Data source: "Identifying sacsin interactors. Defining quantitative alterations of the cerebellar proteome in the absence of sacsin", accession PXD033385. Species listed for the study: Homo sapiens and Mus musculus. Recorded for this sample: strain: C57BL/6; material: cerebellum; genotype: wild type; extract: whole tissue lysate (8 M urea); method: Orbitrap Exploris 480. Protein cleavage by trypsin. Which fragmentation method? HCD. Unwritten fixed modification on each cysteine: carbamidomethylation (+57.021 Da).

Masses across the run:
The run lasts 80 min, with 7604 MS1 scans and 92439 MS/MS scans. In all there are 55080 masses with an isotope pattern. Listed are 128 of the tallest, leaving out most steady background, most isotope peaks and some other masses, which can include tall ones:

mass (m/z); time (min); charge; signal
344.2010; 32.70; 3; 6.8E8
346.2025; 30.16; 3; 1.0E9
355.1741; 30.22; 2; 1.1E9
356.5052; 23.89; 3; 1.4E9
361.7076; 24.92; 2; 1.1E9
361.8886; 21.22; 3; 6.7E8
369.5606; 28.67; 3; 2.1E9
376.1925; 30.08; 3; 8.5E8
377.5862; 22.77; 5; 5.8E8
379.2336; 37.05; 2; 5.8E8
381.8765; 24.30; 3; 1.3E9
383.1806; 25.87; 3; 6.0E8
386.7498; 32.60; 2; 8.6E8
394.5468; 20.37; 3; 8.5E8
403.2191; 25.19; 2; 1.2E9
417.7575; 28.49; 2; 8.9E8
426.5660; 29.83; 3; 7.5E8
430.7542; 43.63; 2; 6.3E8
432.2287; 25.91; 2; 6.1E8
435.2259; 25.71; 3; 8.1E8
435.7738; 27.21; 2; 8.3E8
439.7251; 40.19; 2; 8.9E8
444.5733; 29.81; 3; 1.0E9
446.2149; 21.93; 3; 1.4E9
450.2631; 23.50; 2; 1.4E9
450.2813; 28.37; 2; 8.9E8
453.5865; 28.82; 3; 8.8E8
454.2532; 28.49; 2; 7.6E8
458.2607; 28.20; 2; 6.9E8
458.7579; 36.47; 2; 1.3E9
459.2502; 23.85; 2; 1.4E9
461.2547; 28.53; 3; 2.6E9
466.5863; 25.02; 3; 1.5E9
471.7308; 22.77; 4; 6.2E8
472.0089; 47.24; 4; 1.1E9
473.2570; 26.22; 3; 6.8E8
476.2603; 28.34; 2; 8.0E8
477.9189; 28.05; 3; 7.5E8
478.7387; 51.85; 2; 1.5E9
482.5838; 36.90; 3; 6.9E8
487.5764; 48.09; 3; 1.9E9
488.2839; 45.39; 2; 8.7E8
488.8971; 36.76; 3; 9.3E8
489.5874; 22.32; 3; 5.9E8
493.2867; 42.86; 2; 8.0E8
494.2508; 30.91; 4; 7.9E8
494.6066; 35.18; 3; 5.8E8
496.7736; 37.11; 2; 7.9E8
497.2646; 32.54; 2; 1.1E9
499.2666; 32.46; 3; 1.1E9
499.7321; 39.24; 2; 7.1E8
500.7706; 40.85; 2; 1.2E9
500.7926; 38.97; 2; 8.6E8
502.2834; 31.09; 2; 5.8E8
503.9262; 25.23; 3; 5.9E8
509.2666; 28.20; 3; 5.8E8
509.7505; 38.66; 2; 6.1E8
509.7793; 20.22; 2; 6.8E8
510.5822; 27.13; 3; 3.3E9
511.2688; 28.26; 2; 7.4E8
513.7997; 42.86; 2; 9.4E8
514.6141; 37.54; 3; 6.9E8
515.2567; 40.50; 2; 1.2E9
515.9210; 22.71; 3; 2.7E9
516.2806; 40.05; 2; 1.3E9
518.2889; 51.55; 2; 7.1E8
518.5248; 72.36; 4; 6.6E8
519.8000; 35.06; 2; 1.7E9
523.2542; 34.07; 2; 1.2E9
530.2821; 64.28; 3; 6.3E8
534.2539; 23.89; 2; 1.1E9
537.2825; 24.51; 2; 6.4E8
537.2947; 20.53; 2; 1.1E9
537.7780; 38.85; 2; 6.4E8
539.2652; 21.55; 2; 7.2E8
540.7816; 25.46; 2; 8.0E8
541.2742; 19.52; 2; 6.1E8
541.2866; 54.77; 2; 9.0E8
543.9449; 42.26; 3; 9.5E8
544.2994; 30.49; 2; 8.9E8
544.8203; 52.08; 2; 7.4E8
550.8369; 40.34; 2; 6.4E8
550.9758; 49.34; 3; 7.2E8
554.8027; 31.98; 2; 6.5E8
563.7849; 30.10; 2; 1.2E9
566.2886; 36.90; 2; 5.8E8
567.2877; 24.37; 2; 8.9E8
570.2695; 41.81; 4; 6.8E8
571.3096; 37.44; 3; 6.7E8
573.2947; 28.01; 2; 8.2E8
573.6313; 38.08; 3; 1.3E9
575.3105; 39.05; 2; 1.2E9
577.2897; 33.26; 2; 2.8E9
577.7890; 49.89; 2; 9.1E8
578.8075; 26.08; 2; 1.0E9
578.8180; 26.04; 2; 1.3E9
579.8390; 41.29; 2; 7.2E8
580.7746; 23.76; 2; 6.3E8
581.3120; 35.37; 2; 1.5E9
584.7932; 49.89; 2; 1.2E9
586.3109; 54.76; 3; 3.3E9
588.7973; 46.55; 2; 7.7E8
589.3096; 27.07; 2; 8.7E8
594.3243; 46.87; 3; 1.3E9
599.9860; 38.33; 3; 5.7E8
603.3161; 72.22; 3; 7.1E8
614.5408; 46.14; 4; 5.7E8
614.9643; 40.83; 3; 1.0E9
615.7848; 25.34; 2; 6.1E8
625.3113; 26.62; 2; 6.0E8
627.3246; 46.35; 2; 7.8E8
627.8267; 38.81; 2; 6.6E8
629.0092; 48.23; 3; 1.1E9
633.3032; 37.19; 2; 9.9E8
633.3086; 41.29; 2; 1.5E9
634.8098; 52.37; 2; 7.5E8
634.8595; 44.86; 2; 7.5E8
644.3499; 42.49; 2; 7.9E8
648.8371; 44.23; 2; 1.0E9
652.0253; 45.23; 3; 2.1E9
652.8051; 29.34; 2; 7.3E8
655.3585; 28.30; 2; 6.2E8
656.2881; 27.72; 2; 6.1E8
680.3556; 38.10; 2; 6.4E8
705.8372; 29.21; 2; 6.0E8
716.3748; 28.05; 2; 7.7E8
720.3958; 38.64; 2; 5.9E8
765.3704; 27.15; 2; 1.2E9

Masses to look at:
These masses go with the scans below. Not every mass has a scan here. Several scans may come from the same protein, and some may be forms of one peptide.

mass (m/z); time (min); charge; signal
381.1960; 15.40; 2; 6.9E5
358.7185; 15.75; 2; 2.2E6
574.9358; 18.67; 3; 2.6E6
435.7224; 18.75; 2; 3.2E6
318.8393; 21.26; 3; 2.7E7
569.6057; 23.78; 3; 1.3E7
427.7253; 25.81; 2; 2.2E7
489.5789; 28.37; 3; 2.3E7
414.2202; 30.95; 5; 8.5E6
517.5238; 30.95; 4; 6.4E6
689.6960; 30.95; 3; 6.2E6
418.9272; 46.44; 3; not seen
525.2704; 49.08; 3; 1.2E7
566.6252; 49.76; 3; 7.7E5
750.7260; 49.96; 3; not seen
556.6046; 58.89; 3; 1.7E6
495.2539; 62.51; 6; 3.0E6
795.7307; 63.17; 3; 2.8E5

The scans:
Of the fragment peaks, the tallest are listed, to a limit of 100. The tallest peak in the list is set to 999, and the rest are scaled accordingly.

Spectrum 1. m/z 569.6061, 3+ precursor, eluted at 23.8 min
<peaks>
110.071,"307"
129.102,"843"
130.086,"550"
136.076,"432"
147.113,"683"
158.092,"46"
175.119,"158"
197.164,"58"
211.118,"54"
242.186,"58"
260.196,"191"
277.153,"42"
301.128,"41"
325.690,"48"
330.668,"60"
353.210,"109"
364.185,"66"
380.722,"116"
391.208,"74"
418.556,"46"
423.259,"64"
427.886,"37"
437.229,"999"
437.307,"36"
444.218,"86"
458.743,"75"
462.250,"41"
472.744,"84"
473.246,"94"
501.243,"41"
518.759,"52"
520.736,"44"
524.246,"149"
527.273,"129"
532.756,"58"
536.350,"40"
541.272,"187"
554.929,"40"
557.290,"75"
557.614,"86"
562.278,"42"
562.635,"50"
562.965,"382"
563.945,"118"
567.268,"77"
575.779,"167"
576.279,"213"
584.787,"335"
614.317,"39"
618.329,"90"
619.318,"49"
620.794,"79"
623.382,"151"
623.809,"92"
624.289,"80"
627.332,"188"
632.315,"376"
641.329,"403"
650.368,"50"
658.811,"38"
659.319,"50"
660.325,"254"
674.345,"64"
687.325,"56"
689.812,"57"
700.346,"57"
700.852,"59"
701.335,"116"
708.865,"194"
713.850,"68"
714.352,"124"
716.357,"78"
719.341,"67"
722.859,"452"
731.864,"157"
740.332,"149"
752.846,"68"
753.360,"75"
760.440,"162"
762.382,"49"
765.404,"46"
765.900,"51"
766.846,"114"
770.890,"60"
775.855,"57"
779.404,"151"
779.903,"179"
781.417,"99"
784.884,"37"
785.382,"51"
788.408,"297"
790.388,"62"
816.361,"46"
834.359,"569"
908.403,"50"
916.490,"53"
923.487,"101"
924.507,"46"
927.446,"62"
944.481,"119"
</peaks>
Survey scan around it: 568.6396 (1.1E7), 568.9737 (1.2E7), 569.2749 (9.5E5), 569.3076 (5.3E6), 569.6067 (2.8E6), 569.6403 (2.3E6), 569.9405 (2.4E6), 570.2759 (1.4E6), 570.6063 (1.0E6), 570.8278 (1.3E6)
Proposed peptides:
1. ARTDSTSDGRPAWMR, probability 99%
Assignments: [(437.229, "y7++"), (834.359, "b8"), (660.325, "y5"), (175.119, "y1"), (740.332, "y13++"), (524.246, "b10++"), (701.335, "b13++"), (766.846, "b14++"), (444.218, "b4"), (719.341, "b7"), (330.668, "y5++"), (689.812, "y12++"), (211.118, "b2-NH3"), (816.361, "b8-H2O"), (158.092, "y1-NH3")]

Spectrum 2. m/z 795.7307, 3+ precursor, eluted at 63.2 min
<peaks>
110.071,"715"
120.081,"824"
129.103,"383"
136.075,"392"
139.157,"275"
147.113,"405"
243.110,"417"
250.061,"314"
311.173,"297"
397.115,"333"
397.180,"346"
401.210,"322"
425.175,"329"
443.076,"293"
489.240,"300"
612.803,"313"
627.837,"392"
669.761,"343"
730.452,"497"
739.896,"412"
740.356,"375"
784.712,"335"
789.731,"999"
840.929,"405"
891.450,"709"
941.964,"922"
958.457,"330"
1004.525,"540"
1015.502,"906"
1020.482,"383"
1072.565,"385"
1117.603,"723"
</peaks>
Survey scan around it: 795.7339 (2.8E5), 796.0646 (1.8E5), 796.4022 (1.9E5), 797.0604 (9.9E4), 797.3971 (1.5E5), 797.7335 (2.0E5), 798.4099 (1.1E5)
Proposed peptides:
1. QNLFTTW[Oxidation]SHHLQQANIQFR, probability 75%
2. something else, probability 25%
Assignments: [(789.731, "parent-H2O+++"), (941.964, "y15++"), (1015.502, "y16++"), (120.081, "imm. F"), (1117.603, "y9"), (110.071, "imm. H"), (891.450, "y14++"), (1004.525, "y8"), (243.110, "b2"), (739.896, "y12++"), (840.929, "y13++"), (627.837, "y10++")]

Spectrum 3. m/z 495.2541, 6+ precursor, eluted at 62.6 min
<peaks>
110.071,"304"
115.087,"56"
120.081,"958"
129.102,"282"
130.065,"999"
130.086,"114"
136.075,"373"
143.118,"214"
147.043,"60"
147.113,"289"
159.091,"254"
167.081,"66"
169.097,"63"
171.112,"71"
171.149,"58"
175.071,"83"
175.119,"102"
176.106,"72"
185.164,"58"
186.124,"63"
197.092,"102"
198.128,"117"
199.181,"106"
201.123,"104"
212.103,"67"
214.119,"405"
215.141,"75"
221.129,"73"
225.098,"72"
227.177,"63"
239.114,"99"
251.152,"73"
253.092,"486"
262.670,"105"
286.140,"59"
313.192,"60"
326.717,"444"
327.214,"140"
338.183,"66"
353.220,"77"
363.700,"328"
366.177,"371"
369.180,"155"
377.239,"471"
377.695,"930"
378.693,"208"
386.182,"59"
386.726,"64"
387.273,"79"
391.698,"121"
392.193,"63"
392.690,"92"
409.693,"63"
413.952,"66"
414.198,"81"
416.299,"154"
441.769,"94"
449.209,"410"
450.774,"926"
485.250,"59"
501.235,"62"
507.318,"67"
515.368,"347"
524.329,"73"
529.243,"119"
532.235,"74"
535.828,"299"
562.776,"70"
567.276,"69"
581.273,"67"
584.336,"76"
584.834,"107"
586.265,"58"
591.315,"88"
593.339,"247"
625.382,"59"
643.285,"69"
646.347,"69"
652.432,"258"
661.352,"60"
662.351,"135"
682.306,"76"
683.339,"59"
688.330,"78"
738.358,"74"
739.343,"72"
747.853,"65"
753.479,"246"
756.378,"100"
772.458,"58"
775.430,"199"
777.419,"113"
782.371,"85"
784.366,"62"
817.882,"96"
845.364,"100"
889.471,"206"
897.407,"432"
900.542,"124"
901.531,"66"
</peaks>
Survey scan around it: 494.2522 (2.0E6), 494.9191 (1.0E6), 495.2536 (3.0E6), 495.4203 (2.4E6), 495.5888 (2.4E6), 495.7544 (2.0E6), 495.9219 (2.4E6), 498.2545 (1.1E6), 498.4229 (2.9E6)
Proposed peptides:
1. DHLYGT[Dehydrated]LDPNTREWTDGLFTHVLRK, probability 60%
2. DHLYGTLD[Dehydrated]PNTREWTDGLFTHVLRK, probability 15%
3. DHLYGTLDPNT[Dehydrated]REWTDGLFTHVLRK, probability 5%
4. something else, probability 20%
Assignments (first sequence): [(120.081, "imm. F"), (450.774, "y7++"), (253.092, "b2"), (377.239, "y6++"), (326.717, "y5++"), (897.407, "b8"), (449.209, "b8++"), (136.075, "imm. Y"), (366.177, "b3"), (515.368, "y4"), (110.071, "imm. H"), (535.828, "y9++"), (147.113, "y1"), (129.102, "y1-H2O"), (652.432, "y5"), (159.091, "imm. W"), (593.339, "y10++"), (753.479, "y6"), (143.118, "internal GL-CO"), (369.180, "internal GT[Dehydrated]LD"), (416.299, "y3"), (900.542, "y7"), (391.698, "b7++"), (529.243, "b4"), (130.086, "y1-NH3"), (584.834, "y10-NH3++"), (239.114, "internal TH"), (441.769, "y7-H2O++"), (782.371, "b7"), (584.336, "y10-H2O++"), (251.152, "internal HL"), (225.098, "a2"), (739.343, "b13-NH3++"), (171.112, "internal GL"), (212.103, "internal PN"), (507.318, "y8++"), (338.183, "a3"), (747.853, "b13++"), (683.339, "b12++"), (286.140, "internal DGL"), (386.182, "internal FTH"), (485.250, "internal FTHV"), (586.265, "b5")]

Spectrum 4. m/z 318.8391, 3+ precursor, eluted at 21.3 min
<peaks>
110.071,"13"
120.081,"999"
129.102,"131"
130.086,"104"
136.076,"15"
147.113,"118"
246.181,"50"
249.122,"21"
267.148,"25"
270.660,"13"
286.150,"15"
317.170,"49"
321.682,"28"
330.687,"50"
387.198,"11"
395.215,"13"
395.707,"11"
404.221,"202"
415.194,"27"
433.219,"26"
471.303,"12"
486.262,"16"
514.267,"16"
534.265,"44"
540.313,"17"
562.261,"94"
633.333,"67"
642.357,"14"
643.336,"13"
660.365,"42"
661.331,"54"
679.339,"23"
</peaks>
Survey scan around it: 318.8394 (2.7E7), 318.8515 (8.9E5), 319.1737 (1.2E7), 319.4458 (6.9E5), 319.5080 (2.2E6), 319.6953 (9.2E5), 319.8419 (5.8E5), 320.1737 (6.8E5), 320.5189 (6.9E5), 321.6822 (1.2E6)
Proposed peptides:
1. FFEREVK, probability 98%
Assignments: [(120.081, "imm. F"), (404.221, "y6++"), (129.102, "y1-H2O"), (147.113, "y1"), (130.086, "y1-NH3"), (562.261, "internal FERE"), (330.687, "y5++"), (246.181, "y2"), (660.365, "y5"), (321.682, "y5-H2O++"), (415.194, "internal ERE"), (433.219, "internal FER"), (267.148, "a2"), (286.150, "internal ER"), (642.357, "y5-H2O"), (395.215, "y6-H2O++"), (643.336, "y5-NH3"), (395.707, "y6-NH3++")]

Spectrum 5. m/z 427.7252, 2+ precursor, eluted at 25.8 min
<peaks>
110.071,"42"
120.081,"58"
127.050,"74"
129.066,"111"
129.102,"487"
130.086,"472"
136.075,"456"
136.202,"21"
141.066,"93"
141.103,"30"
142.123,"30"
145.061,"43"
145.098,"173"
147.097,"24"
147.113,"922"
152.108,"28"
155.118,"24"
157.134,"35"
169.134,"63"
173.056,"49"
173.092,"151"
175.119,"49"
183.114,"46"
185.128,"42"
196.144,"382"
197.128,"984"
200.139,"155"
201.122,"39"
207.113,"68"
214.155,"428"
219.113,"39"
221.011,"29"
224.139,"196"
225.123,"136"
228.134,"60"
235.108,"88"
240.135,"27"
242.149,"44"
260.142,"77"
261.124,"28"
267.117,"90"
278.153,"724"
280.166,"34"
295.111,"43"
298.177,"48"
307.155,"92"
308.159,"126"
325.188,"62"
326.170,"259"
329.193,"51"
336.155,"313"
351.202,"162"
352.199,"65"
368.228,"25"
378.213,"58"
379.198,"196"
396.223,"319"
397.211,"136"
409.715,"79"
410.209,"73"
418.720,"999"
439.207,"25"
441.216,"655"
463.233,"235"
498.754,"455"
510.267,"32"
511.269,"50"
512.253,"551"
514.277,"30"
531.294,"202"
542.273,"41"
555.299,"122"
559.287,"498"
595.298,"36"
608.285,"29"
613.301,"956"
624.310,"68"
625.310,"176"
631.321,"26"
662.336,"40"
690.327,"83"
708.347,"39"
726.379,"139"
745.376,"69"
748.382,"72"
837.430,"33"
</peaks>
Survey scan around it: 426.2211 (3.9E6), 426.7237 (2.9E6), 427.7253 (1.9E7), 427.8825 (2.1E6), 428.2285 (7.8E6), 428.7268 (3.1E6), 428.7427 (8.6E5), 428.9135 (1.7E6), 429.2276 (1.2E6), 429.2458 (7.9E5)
Proposed peptides:
1. QLTAYMK, probability 99%
Assignments: [(418.720, "parent-H2O++"), (613.301, "y5"), (147.113, "y1"), (278.153, "y2"), (441.216, "y3"), (512.253, "y4"), (559.287, "b5-H2O"), (129.102, "y1-H2O"), (130.086, "y1-NH3"), (136.075, "imm. Y"), (214.155, "a2"), (396.223, "b4-H2O"), (336.155, "internal TAY"), (326.170, "b3-NH3"), (224.139, "b2-H2O"), (145.098, "internal TA-CO"), (173.092, "internal TA"), (726.379, "y6"), (397.211, "b4-NH3"), (225.123, "b2-NH3"), (307.155, "y5++"), (267.117, "internal YM-CO"), (235.108, "internal AY"), (690.327, "b6-H2O"), (260.142, "y2-H2O"), (207.113, "internal AY-CO"), (325.188, "b3-H2O"), (242.149, "b2"), (295.111, "internal YM"), (261.124, "y2-NH3")]

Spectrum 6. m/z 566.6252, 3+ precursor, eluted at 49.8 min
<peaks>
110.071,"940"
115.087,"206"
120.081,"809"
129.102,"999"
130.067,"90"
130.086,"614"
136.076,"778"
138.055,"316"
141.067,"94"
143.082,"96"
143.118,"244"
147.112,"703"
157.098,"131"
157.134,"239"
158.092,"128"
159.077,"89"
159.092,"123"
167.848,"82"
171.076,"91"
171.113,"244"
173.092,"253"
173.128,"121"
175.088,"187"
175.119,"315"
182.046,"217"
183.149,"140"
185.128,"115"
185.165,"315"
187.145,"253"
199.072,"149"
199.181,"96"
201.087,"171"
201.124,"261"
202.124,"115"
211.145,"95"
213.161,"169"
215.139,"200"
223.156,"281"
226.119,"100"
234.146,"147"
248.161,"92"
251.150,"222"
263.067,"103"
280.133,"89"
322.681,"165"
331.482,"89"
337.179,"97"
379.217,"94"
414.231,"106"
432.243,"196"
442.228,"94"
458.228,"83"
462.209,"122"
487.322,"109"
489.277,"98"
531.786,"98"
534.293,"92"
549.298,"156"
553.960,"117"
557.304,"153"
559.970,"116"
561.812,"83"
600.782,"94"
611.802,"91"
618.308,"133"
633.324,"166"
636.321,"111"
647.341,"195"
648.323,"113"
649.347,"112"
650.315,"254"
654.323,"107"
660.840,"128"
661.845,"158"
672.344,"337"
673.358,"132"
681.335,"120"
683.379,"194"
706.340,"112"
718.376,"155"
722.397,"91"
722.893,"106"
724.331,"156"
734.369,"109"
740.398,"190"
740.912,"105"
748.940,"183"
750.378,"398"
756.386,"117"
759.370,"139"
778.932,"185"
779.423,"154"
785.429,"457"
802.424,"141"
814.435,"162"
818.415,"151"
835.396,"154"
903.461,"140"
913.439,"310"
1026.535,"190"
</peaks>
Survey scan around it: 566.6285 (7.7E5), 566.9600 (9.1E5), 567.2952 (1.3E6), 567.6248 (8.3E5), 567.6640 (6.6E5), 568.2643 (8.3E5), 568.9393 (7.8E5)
Proposed peptides:
1. AM[Oxidation]SRPILYSNW[Oxidation]LSK, probability 70%
2. something else, probability 30%
Assignments: [(129.102, "y1-H2O"), (136.076, "imm. Y"), (147.112, "y1"), (130.086, "y1-NH3"), (785.429, "b7"), (750.378, "y6"), (672.344, "b6"), (913.439, "y7"), (740.398, "y12++"), (1026.535, "y8"), (549.298, "y4"), (234.146, "y2"), (159.092, "imm. W"), (462.209, "b4"), (654.323, "b6-H2O"), (280.133, "b5++")]

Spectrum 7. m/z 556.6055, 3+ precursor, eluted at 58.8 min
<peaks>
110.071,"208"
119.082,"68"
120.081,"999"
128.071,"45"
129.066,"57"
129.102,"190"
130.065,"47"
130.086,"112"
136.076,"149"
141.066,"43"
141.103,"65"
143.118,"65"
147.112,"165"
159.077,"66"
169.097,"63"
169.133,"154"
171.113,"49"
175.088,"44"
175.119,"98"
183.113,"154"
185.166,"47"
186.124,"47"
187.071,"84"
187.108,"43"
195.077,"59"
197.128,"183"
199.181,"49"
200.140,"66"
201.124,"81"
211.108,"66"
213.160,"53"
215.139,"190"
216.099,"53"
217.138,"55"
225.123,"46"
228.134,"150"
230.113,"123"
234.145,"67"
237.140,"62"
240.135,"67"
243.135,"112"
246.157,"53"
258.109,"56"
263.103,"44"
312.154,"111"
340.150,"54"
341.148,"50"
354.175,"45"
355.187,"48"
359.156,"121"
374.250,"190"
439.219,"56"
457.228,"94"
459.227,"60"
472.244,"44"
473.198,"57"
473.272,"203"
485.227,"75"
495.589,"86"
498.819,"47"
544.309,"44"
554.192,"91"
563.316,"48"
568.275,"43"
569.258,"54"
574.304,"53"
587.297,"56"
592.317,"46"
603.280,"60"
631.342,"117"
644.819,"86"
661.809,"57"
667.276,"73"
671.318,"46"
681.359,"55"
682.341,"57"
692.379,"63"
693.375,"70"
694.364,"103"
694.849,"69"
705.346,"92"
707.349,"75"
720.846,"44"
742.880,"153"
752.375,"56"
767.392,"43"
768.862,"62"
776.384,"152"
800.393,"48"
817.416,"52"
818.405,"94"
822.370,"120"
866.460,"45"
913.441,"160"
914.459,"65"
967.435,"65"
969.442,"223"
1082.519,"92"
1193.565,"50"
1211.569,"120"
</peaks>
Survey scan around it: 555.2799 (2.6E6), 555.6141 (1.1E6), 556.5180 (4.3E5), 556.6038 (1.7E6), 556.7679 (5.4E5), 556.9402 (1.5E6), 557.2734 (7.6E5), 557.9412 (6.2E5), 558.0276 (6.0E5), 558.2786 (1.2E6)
Proposed peptides:
1. LNTQEIFDDW[Dioxidation]ARK, probability 90%
Assignments: [(120.081, "imm. F"), (969.442, "y7"), (129.102, "y1-H2O"), (374.250, "y3"), (147.112, "y1"), (228.134, "b2"), (359.156, "internal TQE"), (822.370, "y6"), (1211.569, "y9"), (130.086, "y1-NH3"), (312.154, "b3-NH3"), (1082.519, "y8"), (707.349, "y5"), (485.227, "y7++"), (211.108, "b2-NH3"), (200.140, "a2"), (768.862, "y12-H2O++"), (473.198, "internal NTQE"), (682.341, "b6-NH3"), (661.809, "y10-NH3++"), (681.359, "b6-H2O"), (569.258, "b5-NH3"), (574.304, "y4-H2O"), (341.148, "internal TQE-H2O"), (1193.565, "y9-H2O"), (592.317, "y4"), (354.175, "y5++"), (720.846, "y11++"), (568.275, "b5-H2O")]

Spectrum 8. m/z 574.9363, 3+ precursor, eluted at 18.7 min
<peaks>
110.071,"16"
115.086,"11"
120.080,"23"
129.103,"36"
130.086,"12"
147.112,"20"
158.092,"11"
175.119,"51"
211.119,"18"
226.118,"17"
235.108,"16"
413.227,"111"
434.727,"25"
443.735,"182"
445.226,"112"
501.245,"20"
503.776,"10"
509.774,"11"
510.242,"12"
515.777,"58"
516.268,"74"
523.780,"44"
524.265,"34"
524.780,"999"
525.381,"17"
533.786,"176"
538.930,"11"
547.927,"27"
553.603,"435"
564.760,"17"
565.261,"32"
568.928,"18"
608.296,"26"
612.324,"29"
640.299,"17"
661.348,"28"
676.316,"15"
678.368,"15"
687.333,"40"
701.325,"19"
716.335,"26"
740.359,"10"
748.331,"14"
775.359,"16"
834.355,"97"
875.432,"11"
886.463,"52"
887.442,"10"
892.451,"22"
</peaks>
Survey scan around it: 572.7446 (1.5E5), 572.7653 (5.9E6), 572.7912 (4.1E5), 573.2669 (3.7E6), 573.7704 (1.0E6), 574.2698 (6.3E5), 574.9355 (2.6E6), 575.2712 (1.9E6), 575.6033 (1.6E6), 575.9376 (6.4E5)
Relative to scan 1, the neutral mass is about 15.99 Da heavier. The peaks in common include that scan's b8, b13++ and y1. Moved by the same mass, divided by the ion's charge: scan 1's y5 to 676.316, y7++ to 445.226, y13++ to 748.331.
Proposed peptides:
1. ARTDSTSDGRPAWM[Oxidation]R, probability 90%
Assignments: [(553.603, "parent-CH4SO+++"), (445.226, "y7++"), (413.227, "y7-CH4SO++"), (834.355, "b8"), (175.119, "y1"), (612.324, "y5-CH4SO"), (716.335, "y13-CH4SO++"), (608.296, "b12++"), (701.325, "b13++"), (568.928, "parent-H2O+++"), (211.119, "b2-NH3"), (640.299, "y11++"), (676.316, "y5"), (748.331, "y13++"), (158.092, "y1-NH3")]

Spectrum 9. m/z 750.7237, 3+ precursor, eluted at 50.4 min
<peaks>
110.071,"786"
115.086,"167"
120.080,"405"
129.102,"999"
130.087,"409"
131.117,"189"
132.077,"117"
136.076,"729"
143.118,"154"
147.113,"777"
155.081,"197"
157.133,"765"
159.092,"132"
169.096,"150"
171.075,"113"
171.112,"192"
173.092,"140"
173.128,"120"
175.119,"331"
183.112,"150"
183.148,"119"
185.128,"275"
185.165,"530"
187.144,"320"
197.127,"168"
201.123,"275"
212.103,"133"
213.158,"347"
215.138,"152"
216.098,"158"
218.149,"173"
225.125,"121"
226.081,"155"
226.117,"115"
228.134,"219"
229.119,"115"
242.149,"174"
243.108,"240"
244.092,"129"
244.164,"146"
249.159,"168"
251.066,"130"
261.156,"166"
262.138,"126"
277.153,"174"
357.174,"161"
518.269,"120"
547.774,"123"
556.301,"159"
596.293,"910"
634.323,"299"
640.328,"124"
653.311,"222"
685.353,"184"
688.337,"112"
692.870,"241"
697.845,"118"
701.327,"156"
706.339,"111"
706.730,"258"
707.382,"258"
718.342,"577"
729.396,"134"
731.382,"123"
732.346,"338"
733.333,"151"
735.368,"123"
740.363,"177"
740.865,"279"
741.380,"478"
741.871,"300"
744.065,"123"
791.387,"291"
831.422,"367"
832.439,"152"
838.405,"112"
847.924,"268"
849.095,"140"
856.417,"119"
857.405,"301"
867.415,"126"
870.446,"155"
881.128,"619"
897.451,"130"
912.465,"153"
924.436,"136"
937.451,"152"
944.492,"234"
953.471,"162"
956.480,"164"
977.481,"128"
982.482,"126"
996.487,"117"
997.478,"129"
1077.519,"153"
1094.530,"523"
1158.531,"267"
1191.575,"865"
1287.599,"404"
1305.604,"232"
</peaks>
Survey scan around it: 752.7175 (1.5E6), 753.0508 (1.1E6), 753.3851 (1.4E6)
Proposed peptides:
1. ITNQVIYLNPPIEECRYK, probability 99%
Assignments: [(129.102, "y1-H2O"), (596.293, "y9++"), (1191.575, "y9"), (147.113, "y1"), (136.076, "imm. Y"), (1094.530, "y8"), (130.087, "y1-NH3"), (1287.599, "y10-H2O"), (187.144, "a2"), (791.387, "y12++"), (847.924, "y13++"), (1305.604, "y10"), (653.311, "y10++"), (197.127, "b2-H2O"), (556.301, "b5"), (1077.519, "y8-NH3"), (215.138, "b2"), (897.451, "y14++"), (997.478, "y7"), (547.774, "y8++"), (225.125, "y3-NH3++")]

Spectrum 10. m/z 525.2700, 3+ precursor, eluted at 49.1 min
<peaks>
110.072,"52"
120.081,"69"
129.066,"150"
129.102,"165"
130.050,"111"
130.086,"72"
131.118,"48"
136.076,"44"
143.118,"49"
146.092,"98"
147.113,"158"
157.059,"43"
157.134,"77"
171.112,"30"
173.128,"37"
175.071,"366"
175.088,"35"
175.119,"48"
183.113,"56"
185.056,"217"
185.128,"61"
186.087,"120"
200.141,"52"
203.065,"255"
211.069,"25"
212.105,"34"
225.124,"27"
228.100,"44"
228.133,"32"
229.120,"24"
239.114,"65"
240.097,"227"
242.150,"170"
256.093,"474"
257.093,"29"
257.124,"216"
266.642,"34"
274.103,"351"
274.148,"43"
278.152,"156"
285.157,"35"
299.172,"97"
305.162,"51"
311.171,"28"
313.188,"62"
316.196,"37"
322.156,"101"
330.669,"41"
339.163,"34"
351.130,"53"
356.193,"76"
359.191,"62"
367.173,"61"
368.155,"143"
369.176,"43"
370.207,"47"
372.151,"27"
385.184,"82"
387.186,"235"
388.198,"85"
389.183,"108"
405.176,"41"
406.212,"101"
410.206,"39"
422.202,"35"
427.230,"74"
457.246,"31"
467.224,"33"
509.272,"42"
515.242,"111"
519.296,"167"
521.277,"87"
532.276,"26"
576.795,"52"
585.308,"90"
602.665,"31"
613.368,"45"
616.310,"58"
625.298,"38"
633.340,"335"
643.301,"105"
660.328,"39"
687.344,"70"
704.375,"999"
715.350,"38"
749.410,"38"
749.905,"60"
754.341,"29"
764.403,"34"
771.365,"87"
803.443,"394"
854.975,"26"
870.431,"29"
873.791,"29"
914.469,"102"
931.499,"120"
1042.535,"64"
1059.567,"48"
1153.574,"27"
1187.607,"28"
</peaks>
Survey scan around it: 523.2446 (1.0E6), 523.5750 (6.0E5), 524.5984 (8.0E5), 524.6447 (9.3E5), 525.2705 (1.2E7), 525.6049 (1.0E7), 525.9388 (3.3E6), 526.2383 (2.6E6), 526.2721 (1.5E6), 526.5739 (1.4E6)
Proposed peptides:
1. DSAIQQQVANLQMK, probability 99%
Assignments: [(704.375, "y6"), (256.093, "b3-H2O"), (803.443, "y7"), (175.071, "a2"), (274.103, "b3"), (633.340, "y5"), (203.065, "b2"), (387.186, "b4"), (185.056, "b2-H2O"), (257.124, "internal QQ"), (242.150, "internal IQ"), (519.296, "y4"), (129.102, "y1-H2O"), (147.113, "y1"), (278.152, "y2"), (186.087, "internal AN"), (931.499, "y8"), (515.242, "b5"), (389.183, "y3-NH3"), (643.301, "b6"), (914.469, "y8-NH3"), (406.212, "y3"), (299.172, "internal QVA"), (771.365, "b7"), (388.198, "y3-H2O"), (385.184, "internal QQQ"), (157.134, "internal AI-CO"), (356.193, "internal QQV"), (427.230, "internal QQVA"), (130.086, "y1-NH3"), (687.344, "y6-NH3"), (1042.535, "y9-NH3"), (359.191, "a4"), (313.188, "internal AIQ"), (185.128, "internal AI"), (616.310, "y5-NH3"), (200.141, "internal QV-CO"), (143.118, "internal VA-CO"), (1059.567, "y9"), (370.207, "internal IQQ"), (369.176, "b4-H2O"), (625.298, "b6-H2O"), (285.157, "internal VAN"), (228.133, "internal QV"), (171.112, "internal VA"), (754.341, "b7-NH3"), (870.431, "b8"), (1187.607, "y10")]

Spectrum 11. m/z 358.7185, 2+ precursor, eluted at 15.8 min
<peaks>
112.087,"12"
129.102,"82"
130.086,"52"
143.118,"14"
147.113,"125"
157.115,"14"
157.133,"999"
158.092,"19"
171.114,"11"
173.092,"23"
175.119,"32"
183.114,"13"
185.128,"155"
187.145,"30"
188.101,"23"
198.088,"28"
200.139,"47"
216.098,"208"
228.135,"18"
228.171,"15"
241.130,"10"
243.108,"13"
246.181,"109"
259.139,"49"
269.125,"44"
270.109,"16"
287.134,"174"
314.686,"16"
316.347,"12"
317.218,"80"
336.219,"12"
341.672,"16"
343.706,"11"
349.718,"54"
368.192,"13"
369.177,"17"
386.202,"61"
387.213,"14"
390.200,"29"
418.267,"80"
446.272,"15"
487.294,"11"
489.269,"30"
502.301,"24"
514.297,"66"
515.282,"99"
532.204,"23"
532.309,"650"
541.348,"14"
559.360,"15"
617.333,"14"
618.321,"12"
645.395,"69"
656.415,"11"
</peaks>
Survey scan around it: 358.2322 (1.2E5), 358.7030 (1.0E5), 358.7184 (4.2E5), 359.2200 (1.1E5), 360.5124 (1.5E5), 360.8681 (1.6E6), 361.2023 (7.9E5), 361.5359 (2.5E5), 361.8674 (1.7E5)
Proposed peptides:
1. AINTAVK, probability 99%
Assignments: [(157.133, "a2"), (532.309, "y5"), (216.098, "internal NT"), (287.134, "internal NTA"), (185.128, "b2"), (147.113, "y1"), (246.181, "y2"), (515.282, "y5-NH3"), (129.102, "y1-H2O"), (418.267, "y4"), (317.218, "y3"), (645.395, "y6"), (514.297, "y5-H2O"), (386.202, "internal NTAV"), (130.086, "y1-NH3"), (200.139, "internal IN-CO"), (269.125, "internal NTA-H2O"), (198.088, "internal NT-H2O"), (188.101, "internal NT-CO"), (173.092, "internal TA"), (228.135, "internal IN"), (314.686, "y6-NH3++"), (228.171, "y2-H2O"), (143.118, "internal AV-CO"), (171.114, "internal AV")]

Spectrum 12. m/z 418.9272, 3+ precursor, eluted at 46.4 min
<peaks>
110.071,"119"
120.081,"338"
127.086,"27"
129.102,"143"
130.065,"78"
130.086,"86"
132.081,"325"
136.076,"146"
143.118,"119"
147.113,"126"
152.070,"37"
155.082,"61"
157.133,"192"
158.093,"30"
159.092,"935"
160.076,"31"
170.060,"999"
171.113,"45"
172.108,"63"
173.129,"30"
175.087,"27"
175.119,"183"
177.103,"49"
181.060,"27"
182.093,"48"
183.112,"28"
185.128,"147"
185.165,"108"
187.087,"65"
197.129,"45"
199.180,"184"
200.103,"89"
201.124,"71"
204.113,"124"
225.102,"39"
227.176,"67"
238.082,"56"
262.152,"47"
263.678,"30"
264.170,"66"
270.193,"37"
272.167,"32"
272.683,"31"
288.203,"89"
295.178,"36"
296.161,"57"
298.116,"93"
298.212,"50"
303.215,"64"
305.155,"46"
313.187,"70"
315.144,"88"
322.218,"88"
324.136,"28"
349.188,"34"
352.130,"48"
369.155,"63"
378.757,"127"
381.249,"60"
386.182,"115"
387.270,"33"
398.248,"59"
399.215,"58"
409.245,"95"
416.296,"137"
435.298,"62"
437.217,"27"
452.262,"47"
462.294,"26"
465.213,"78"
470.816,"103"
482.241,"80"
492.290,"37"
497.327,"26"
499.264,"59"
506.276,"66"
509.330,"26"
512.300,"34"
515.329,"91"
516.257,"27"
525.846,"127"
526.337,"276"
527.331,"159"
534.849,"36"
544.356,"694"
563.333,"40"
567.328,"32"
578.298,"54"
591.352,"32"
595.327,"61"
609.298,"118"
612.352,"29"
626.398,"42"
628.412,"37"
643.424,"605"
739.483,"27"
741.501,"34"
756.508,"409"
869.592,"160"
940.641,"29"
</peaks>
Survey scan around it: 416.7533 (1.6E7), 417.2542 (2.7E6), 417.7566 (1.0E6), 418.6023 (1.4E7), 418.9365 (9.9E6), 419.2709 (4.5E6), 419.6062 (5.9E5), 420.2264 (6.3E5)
Proposed peptides:
1. WQALLVQIRK, probability 99%
Assignments: [(159.092, "imm. W"), (544.356, "y4"), (643.424, "y5"), (756.508, "y6"), (526.337, "y9-NH3++"), (157.133, "internal AL-CO"), (199.180, "internal LL-CO"), (869.592, "y7"), (527.331, "y4-NH3"), (185.128, "internal AL"), (129.102, "y1-H2O"), (416.296, "y3"), (378.757, "y6++"), (147.113, "y1"), (386.182, "b3"), (470.816, "y8++"), (298.116, "b2-NH3"), (200.103, "internal QA"), (322.218, "y5++"), (315.144, "b2"), (130.086, "y1-NH3"), (482.241, "b4-NH3"), (313.187, "internal QAL"), (227.176, "internal LL"), (264.170, "y4-NH3++"), (303.215, "y2"), (369.155, "b3-NH3"), (172.108, "internal QA-CO"), (435.298, "y7++"), (595.327, "b5-NH3"), (499.264, "b4"), (398.248, "internal QIR"), (298.212, "internal ALL"), (626.398, "y5-NH3"), (270.193, "internal IR"), (534.849, "y9++"), (272.683, "y4++"), (940.641, "y8"), (612.352, "b5"), (739.483, "y6-NH3")]

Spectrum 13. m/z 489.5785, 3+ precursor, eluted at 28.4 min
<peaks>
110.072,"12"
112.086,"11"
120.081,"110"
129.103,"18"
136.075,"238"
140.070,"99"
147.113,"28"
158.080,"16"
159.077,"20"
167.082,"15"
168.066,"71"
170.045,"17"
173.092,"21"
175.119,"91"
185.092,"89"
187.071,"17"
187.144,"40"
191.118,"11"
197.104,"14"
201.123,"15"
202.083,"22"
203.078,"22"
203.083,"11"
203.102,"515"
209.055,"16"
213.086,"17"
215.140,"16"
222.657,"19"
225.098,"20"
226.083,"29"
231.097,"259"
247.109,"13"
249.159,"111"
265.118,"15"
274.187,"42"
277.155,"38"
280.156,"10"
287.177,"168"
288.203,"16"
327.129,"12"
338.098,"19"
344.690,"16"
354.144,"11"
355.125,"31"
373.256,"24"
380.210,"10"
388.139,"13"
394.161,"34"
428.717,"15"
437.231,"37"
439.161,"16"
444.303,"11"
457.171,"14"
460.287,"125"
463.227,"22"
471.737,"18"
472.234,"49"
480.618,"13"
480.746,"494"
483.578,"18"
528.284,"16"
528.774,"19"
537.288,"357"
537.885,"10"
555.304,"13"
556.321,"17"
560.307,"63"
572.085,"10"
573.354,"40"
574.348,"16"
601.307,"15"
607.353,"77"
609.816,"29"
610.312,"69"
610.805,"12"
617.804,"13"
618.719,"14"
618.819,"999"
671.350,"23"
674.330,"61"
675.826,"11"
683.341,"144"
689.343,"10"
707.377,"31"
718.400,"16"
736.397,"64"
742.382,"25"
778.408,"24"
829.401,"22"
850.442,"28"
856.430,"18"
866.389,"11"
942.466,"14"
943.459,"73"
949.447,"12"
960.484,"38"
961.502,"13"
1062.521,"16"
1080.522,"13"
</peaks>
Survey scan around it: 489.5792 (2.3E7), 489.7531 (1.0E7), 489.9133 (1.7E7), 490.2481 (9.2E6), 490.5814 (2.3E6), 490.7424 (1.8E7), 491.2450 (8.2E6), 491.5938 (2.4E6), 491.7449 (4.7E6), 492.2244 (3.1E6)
Proposed peptides:
1. TEYLSNADERLR, probability 99%
Assignments: [(618.819, "y10++"), (203.102, "a2"), (480.746, "y8++"), (537.288, "y9++"), (231.097, "b2"), (136.075, "imm. Y"), (287.177, "y4++"), (683.341, "y11++"), (249.159, "internal YL-CO"), (175.119, "y1"), (943.459, "y8-NH3"), (610.312, "y10-NH3++"), (674.330, "y11-H2O++"), (472.234, "y8-NH3++"), (277.155, "internal YL"), (960.484, "y8"), (437.231, "y7++"), (394.161, "b3"), (609.816, "y10-H2O++"), (742.382, "y6-NH3"), (671.350, "y5-NH3"), (202.083, "internal SN"), (159.077, "internal AD-CO"), (222.657, "y3++"), (528.774, "y9-NH3++"), (856.430, "y7-NH3"), (471.737, "y8-H2O++"), (483.578, "parent-H2O+++"), (556.321, "y4-NH3"), (213.086, "b2-H2O"), (187.071, "internal AD"), (528.284, "y9-H2O++"), (344.690, "y5++"), (288.203, "y2"), (201.123, "internal LS"), (428.717, "y7-NH3++"), (942.466, "y8-H2O"), (112.086, "imm. R-NH3"), (444.303, "y3"), (380.210, "y6++")]

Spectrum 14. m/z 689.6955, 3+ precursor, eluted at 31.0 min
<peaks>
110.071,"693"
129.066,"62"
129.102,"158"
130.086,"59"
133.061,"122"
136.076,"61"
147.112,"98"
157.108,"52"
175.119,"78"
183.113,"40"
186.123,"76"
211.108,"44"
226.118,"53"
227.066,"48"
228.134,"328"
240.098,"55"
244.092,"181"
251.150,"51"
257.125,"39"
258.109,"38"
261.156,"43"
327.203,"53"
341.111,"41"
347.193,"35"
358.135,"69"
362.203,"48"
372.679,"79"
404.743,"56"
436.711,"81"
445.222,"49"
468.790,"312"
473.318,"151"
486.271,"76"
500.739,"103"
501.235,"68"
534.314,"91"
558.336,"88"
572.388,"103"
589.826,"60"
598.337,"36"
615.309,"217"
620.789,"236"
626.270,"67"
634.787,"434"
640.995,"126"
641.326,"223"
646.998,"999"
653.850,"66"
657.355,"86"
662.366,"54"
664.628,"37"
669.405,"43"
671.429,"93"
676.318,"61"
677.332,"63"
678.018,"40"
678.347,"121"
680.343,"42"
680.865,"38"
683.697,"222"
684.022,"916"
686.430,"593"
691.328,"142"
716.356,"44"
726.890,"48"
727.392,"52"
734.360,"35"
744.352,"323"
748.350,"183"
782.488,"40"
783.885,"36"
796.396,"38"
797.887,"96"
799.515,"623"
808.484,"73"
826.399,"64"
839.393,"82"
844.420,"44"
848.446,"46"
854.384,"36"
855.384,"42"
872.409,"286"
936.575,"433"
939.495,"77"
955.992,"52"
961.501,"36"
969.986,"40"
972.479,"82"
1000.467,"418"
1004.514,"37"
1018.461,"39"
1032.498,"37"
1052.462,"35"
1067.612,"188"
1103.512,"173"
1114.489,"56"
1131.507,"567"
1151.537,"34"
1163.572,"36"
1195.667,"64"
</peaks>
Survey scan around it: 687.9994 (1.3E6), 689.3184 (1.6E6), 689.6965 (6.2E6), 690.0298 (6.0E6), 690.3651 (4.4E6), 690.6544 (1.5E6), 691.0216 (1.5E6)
Proposed peptides:
1. RSELEEQQMHLNVGLRK, probability 99%
Assignments: [(684.022, "parent-NH3+++"), (110.071, "imm. H"), (799.515, "y7"), (686.430, "y6"), (1131.507, "b9"), (634.787, "b10++"), (936.575, "y8"), (1000.467, "b8"), (228.134, "internal LN"), (744.352, "b6"), (468.790, "y8++"), (872.409, "b7"), (683.697, "parent-H2O+++"), (615.309, "b5"), (1067.612, "y9"), (748.350, "b12++"), (1103.512, "a9"), (129.102, "y1-H2O"), (473.318, "y4"), (691.328, "b11++"), (500.739, "b8++"), (572.388, "y5"), (147.112, "y1"), (797.887, "b13++"), (534.314, "y9++"), (972.479, "a8"), (436.711, "b7++"), (372.679, "b6++"), (486.271, "b4"), (626.270, "b10-NH3++"), (653.850, "y11-NH3++"), (1195.667, "y10"), (826.399, "b14++"), (589.826, "y10-NH3++"), (130.086, "y1-NH3"), (1114.489, "b9-NH3"), (240.098, "internal EQ-H2O"), (662.366, "y11++"), (327.203, "internal LNV"), (955.992, "y16++"), (727.392, "y12++ isotope"), (251.150, "internal HL"), (726.890, "y12++"), (844.420, "a7"), (716.356, "a6"), (669.405, "y6-NH3"), (855.384, "b7-NH3"), (782.488, "y7-NH3"), (257.125, "internal QQ"), (258.109, "internal EQ"), (598.337, "y10++")]

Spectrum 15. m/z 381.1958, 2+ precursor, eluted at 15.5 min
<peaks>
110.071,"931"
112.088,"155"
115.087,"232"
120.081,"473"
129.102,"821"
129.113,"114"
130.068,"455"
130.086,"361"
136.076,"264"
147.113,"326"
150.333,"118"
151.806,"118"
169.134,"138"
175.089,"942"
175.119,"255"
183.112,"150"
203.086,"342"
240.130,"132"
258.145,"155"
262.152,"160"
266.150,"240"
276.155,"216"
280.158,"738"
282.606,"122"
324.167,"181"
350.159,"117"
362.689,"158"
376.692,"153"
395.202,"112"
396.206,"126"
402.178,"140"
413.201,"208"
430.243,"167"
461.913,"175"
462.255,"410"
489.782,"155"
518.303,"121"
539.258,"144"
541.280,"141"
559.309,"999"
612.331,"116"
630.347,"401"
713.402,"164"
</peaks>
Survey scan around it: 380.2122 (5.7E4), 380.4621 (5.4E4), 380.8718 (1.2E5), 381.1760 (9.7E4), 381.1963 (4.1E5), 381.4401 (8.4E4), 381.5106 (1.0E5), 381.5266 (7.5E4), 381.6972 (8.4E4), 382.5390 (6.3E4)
Proposed peptides:
1. MAPSVEK, probability 90%
Assignments: [(559.309, "y5"), (175.089, "a2"), (129.102, "y1-H2O"), (280.158, "y5++"), (462.255, "y4"), (630.347, "y6"), (130.086, "y1-NH3"), (203.086, "b2"), (147.113, "y1"), (276.155, "y2"), (413.201, "internal PSVE"), (258.145, "y2-H2O"), (612.331, "y6-H2O")]

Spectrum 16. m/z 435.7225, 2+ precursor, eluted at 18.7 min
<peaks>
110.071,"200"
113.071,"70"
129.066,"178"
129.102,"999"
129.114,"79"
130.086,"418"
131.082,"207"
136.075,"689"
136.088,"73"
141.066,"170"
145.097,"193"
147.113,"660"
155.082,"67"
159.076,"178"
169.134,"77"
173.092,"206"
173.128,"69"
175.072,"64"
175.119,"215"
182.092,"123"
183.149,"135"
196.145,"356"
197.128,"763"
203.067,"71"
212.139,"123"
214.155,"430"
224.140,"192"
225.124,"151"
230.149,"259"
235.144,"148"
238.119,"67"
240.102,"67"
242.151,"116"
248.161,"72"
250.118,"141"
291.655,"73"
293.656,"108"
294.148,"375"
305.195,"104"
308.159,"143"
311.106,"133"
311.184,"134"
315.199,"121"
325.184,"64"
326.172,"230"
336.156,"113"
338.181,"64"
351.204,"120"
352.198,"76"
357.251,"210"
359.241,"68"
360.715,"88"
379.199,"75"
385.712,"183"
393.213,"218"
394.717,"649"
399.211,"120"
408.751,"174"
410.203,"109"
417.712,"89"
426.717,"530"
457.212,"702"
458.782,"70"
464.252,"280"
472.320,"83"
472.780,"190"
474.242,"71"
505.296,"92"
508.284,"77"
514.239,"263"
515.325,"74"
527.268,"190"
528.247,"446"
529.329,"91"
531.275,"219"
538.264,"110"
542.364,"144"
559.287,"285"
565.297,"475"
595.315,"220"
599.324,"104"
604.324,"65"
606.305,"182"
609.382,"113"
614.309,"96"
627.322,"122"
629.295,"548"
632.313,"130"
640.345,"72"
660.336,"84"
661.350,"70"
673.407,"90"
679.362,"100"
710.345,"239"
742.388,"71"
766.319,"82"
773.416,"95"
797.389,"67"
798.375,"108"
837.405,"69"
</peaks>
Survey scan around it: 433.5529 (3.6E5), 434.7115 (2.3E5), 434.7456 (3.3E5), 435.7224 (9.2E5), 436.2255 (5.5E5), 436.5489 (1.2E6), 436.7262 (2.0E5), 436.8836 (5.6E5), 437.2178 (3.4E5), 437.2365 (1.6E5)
Compared with scan 5, this peptide measures about 15.99 Da heavier. The peaks in common include that scan's b2 and y1. Moved by the same mass: that scan's y2 to 294.148, y3 to 457.212, y4 to 528.247, y5 to 629.295, y6 to 742.388.
Proposed peptides:
1. QLTAYM[Oxidation]K, probability 99%
Assignments: [(129.102, "y1-H2O"), (457.212, "y3"), (136.075, "imm. Y"), (147.113, "y1"), (629.295, "y5"), (426.717, "parent-H2O++"), (565.297, "y5-CH4SO"), (528.247, "y4"), (214.155, "a2"), (130.086, "y1-NH3"), (294.148, "y2"), (559.287, "b5-H2O"), (464.252, "y4-CH4SO"), (230.149, "y2-CH4SO"), (326.172, "b3-NH3"), (393.213, "y3-CH4SO"), (224.140, "b2-H2O"), (225.124, "b2-NH3"), (315.199, "a3"), (242.151, "b2"), (336.156, "internal TAY"), (660.336, "b6-CH4SO"), (742.388, "y6"), (325.184, "b3-H2O")]

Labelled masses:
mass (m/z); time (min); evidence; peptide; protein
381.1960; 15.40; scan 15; MAPSVEK; Dync1h1
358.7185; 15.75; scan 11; AINTAVK; Dync1h1
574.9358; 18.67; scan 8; ARTDSTSDGRPAWM[Oxidation]R; Dync1h1
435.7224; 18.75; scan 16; QLTAYM[Oxidation]K; Dync1h1
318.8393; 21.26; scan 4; FFEREVK; Dync1h1
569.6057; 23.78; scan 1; ARTDSTSDGRPAWMR; Dync1h1
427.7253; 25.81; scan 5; QLTAYMK; Dync1h1
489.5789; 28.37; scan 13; TEYLSNADERLR; Dync1h1
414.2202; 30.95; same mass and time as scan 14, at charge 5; RSELEEQQMHLNVGLRK; Dync1h1
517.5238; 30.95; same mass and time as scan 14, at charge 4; RSELEEQQMHLNVGLRK; Dync1h1
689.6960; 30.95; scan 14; RSELEEQQMHLNVGLRK; Dync1h1
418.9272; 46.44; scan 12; WQALLVQIRK; Dync1h1
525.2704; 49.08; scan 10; DSAIQQQVANLQMK; Dync1h1
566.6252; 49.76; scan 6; AM[Oxidation]SRPILYSNW[Oxidation]LSK (uncertain); Dync1h1, if the peptide is right
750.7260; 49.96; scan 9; ITNQVIYLNPPIEECRYK; Dync1h1
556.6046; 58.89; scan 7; LNTQEIFDDW[Dioxidation]ARK; Dync1h1
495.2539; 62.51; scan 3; DHLYGT[Dehydrated]LDPNTREWTDGLFTHVLRK (site uncertain); Dync1h1
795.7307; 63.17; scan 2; QNLFTTW[Oxidation]SHHLQQANIQFR (uncertain); Dync1h1, if the peptide is right

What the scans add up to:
- Scans 1, 3, 4, 5, 7, 8, 9, 10, 11, 12, 13, 14, 15 and 16: 12 peptides of Cytoplasmic dynein 1 heavy chain 1 (Dync1h1, Q9JHU4). These scans cover residues 176-182, 655-661, 691-703, 962-979, 1077-1086, 1227-1240, 2260-2284, 3189-3205, 3548-3559, 4081-4087, 4362-4376 and 4410-4416 of its 4644 residues. Scans 2 and 6 may belong here too.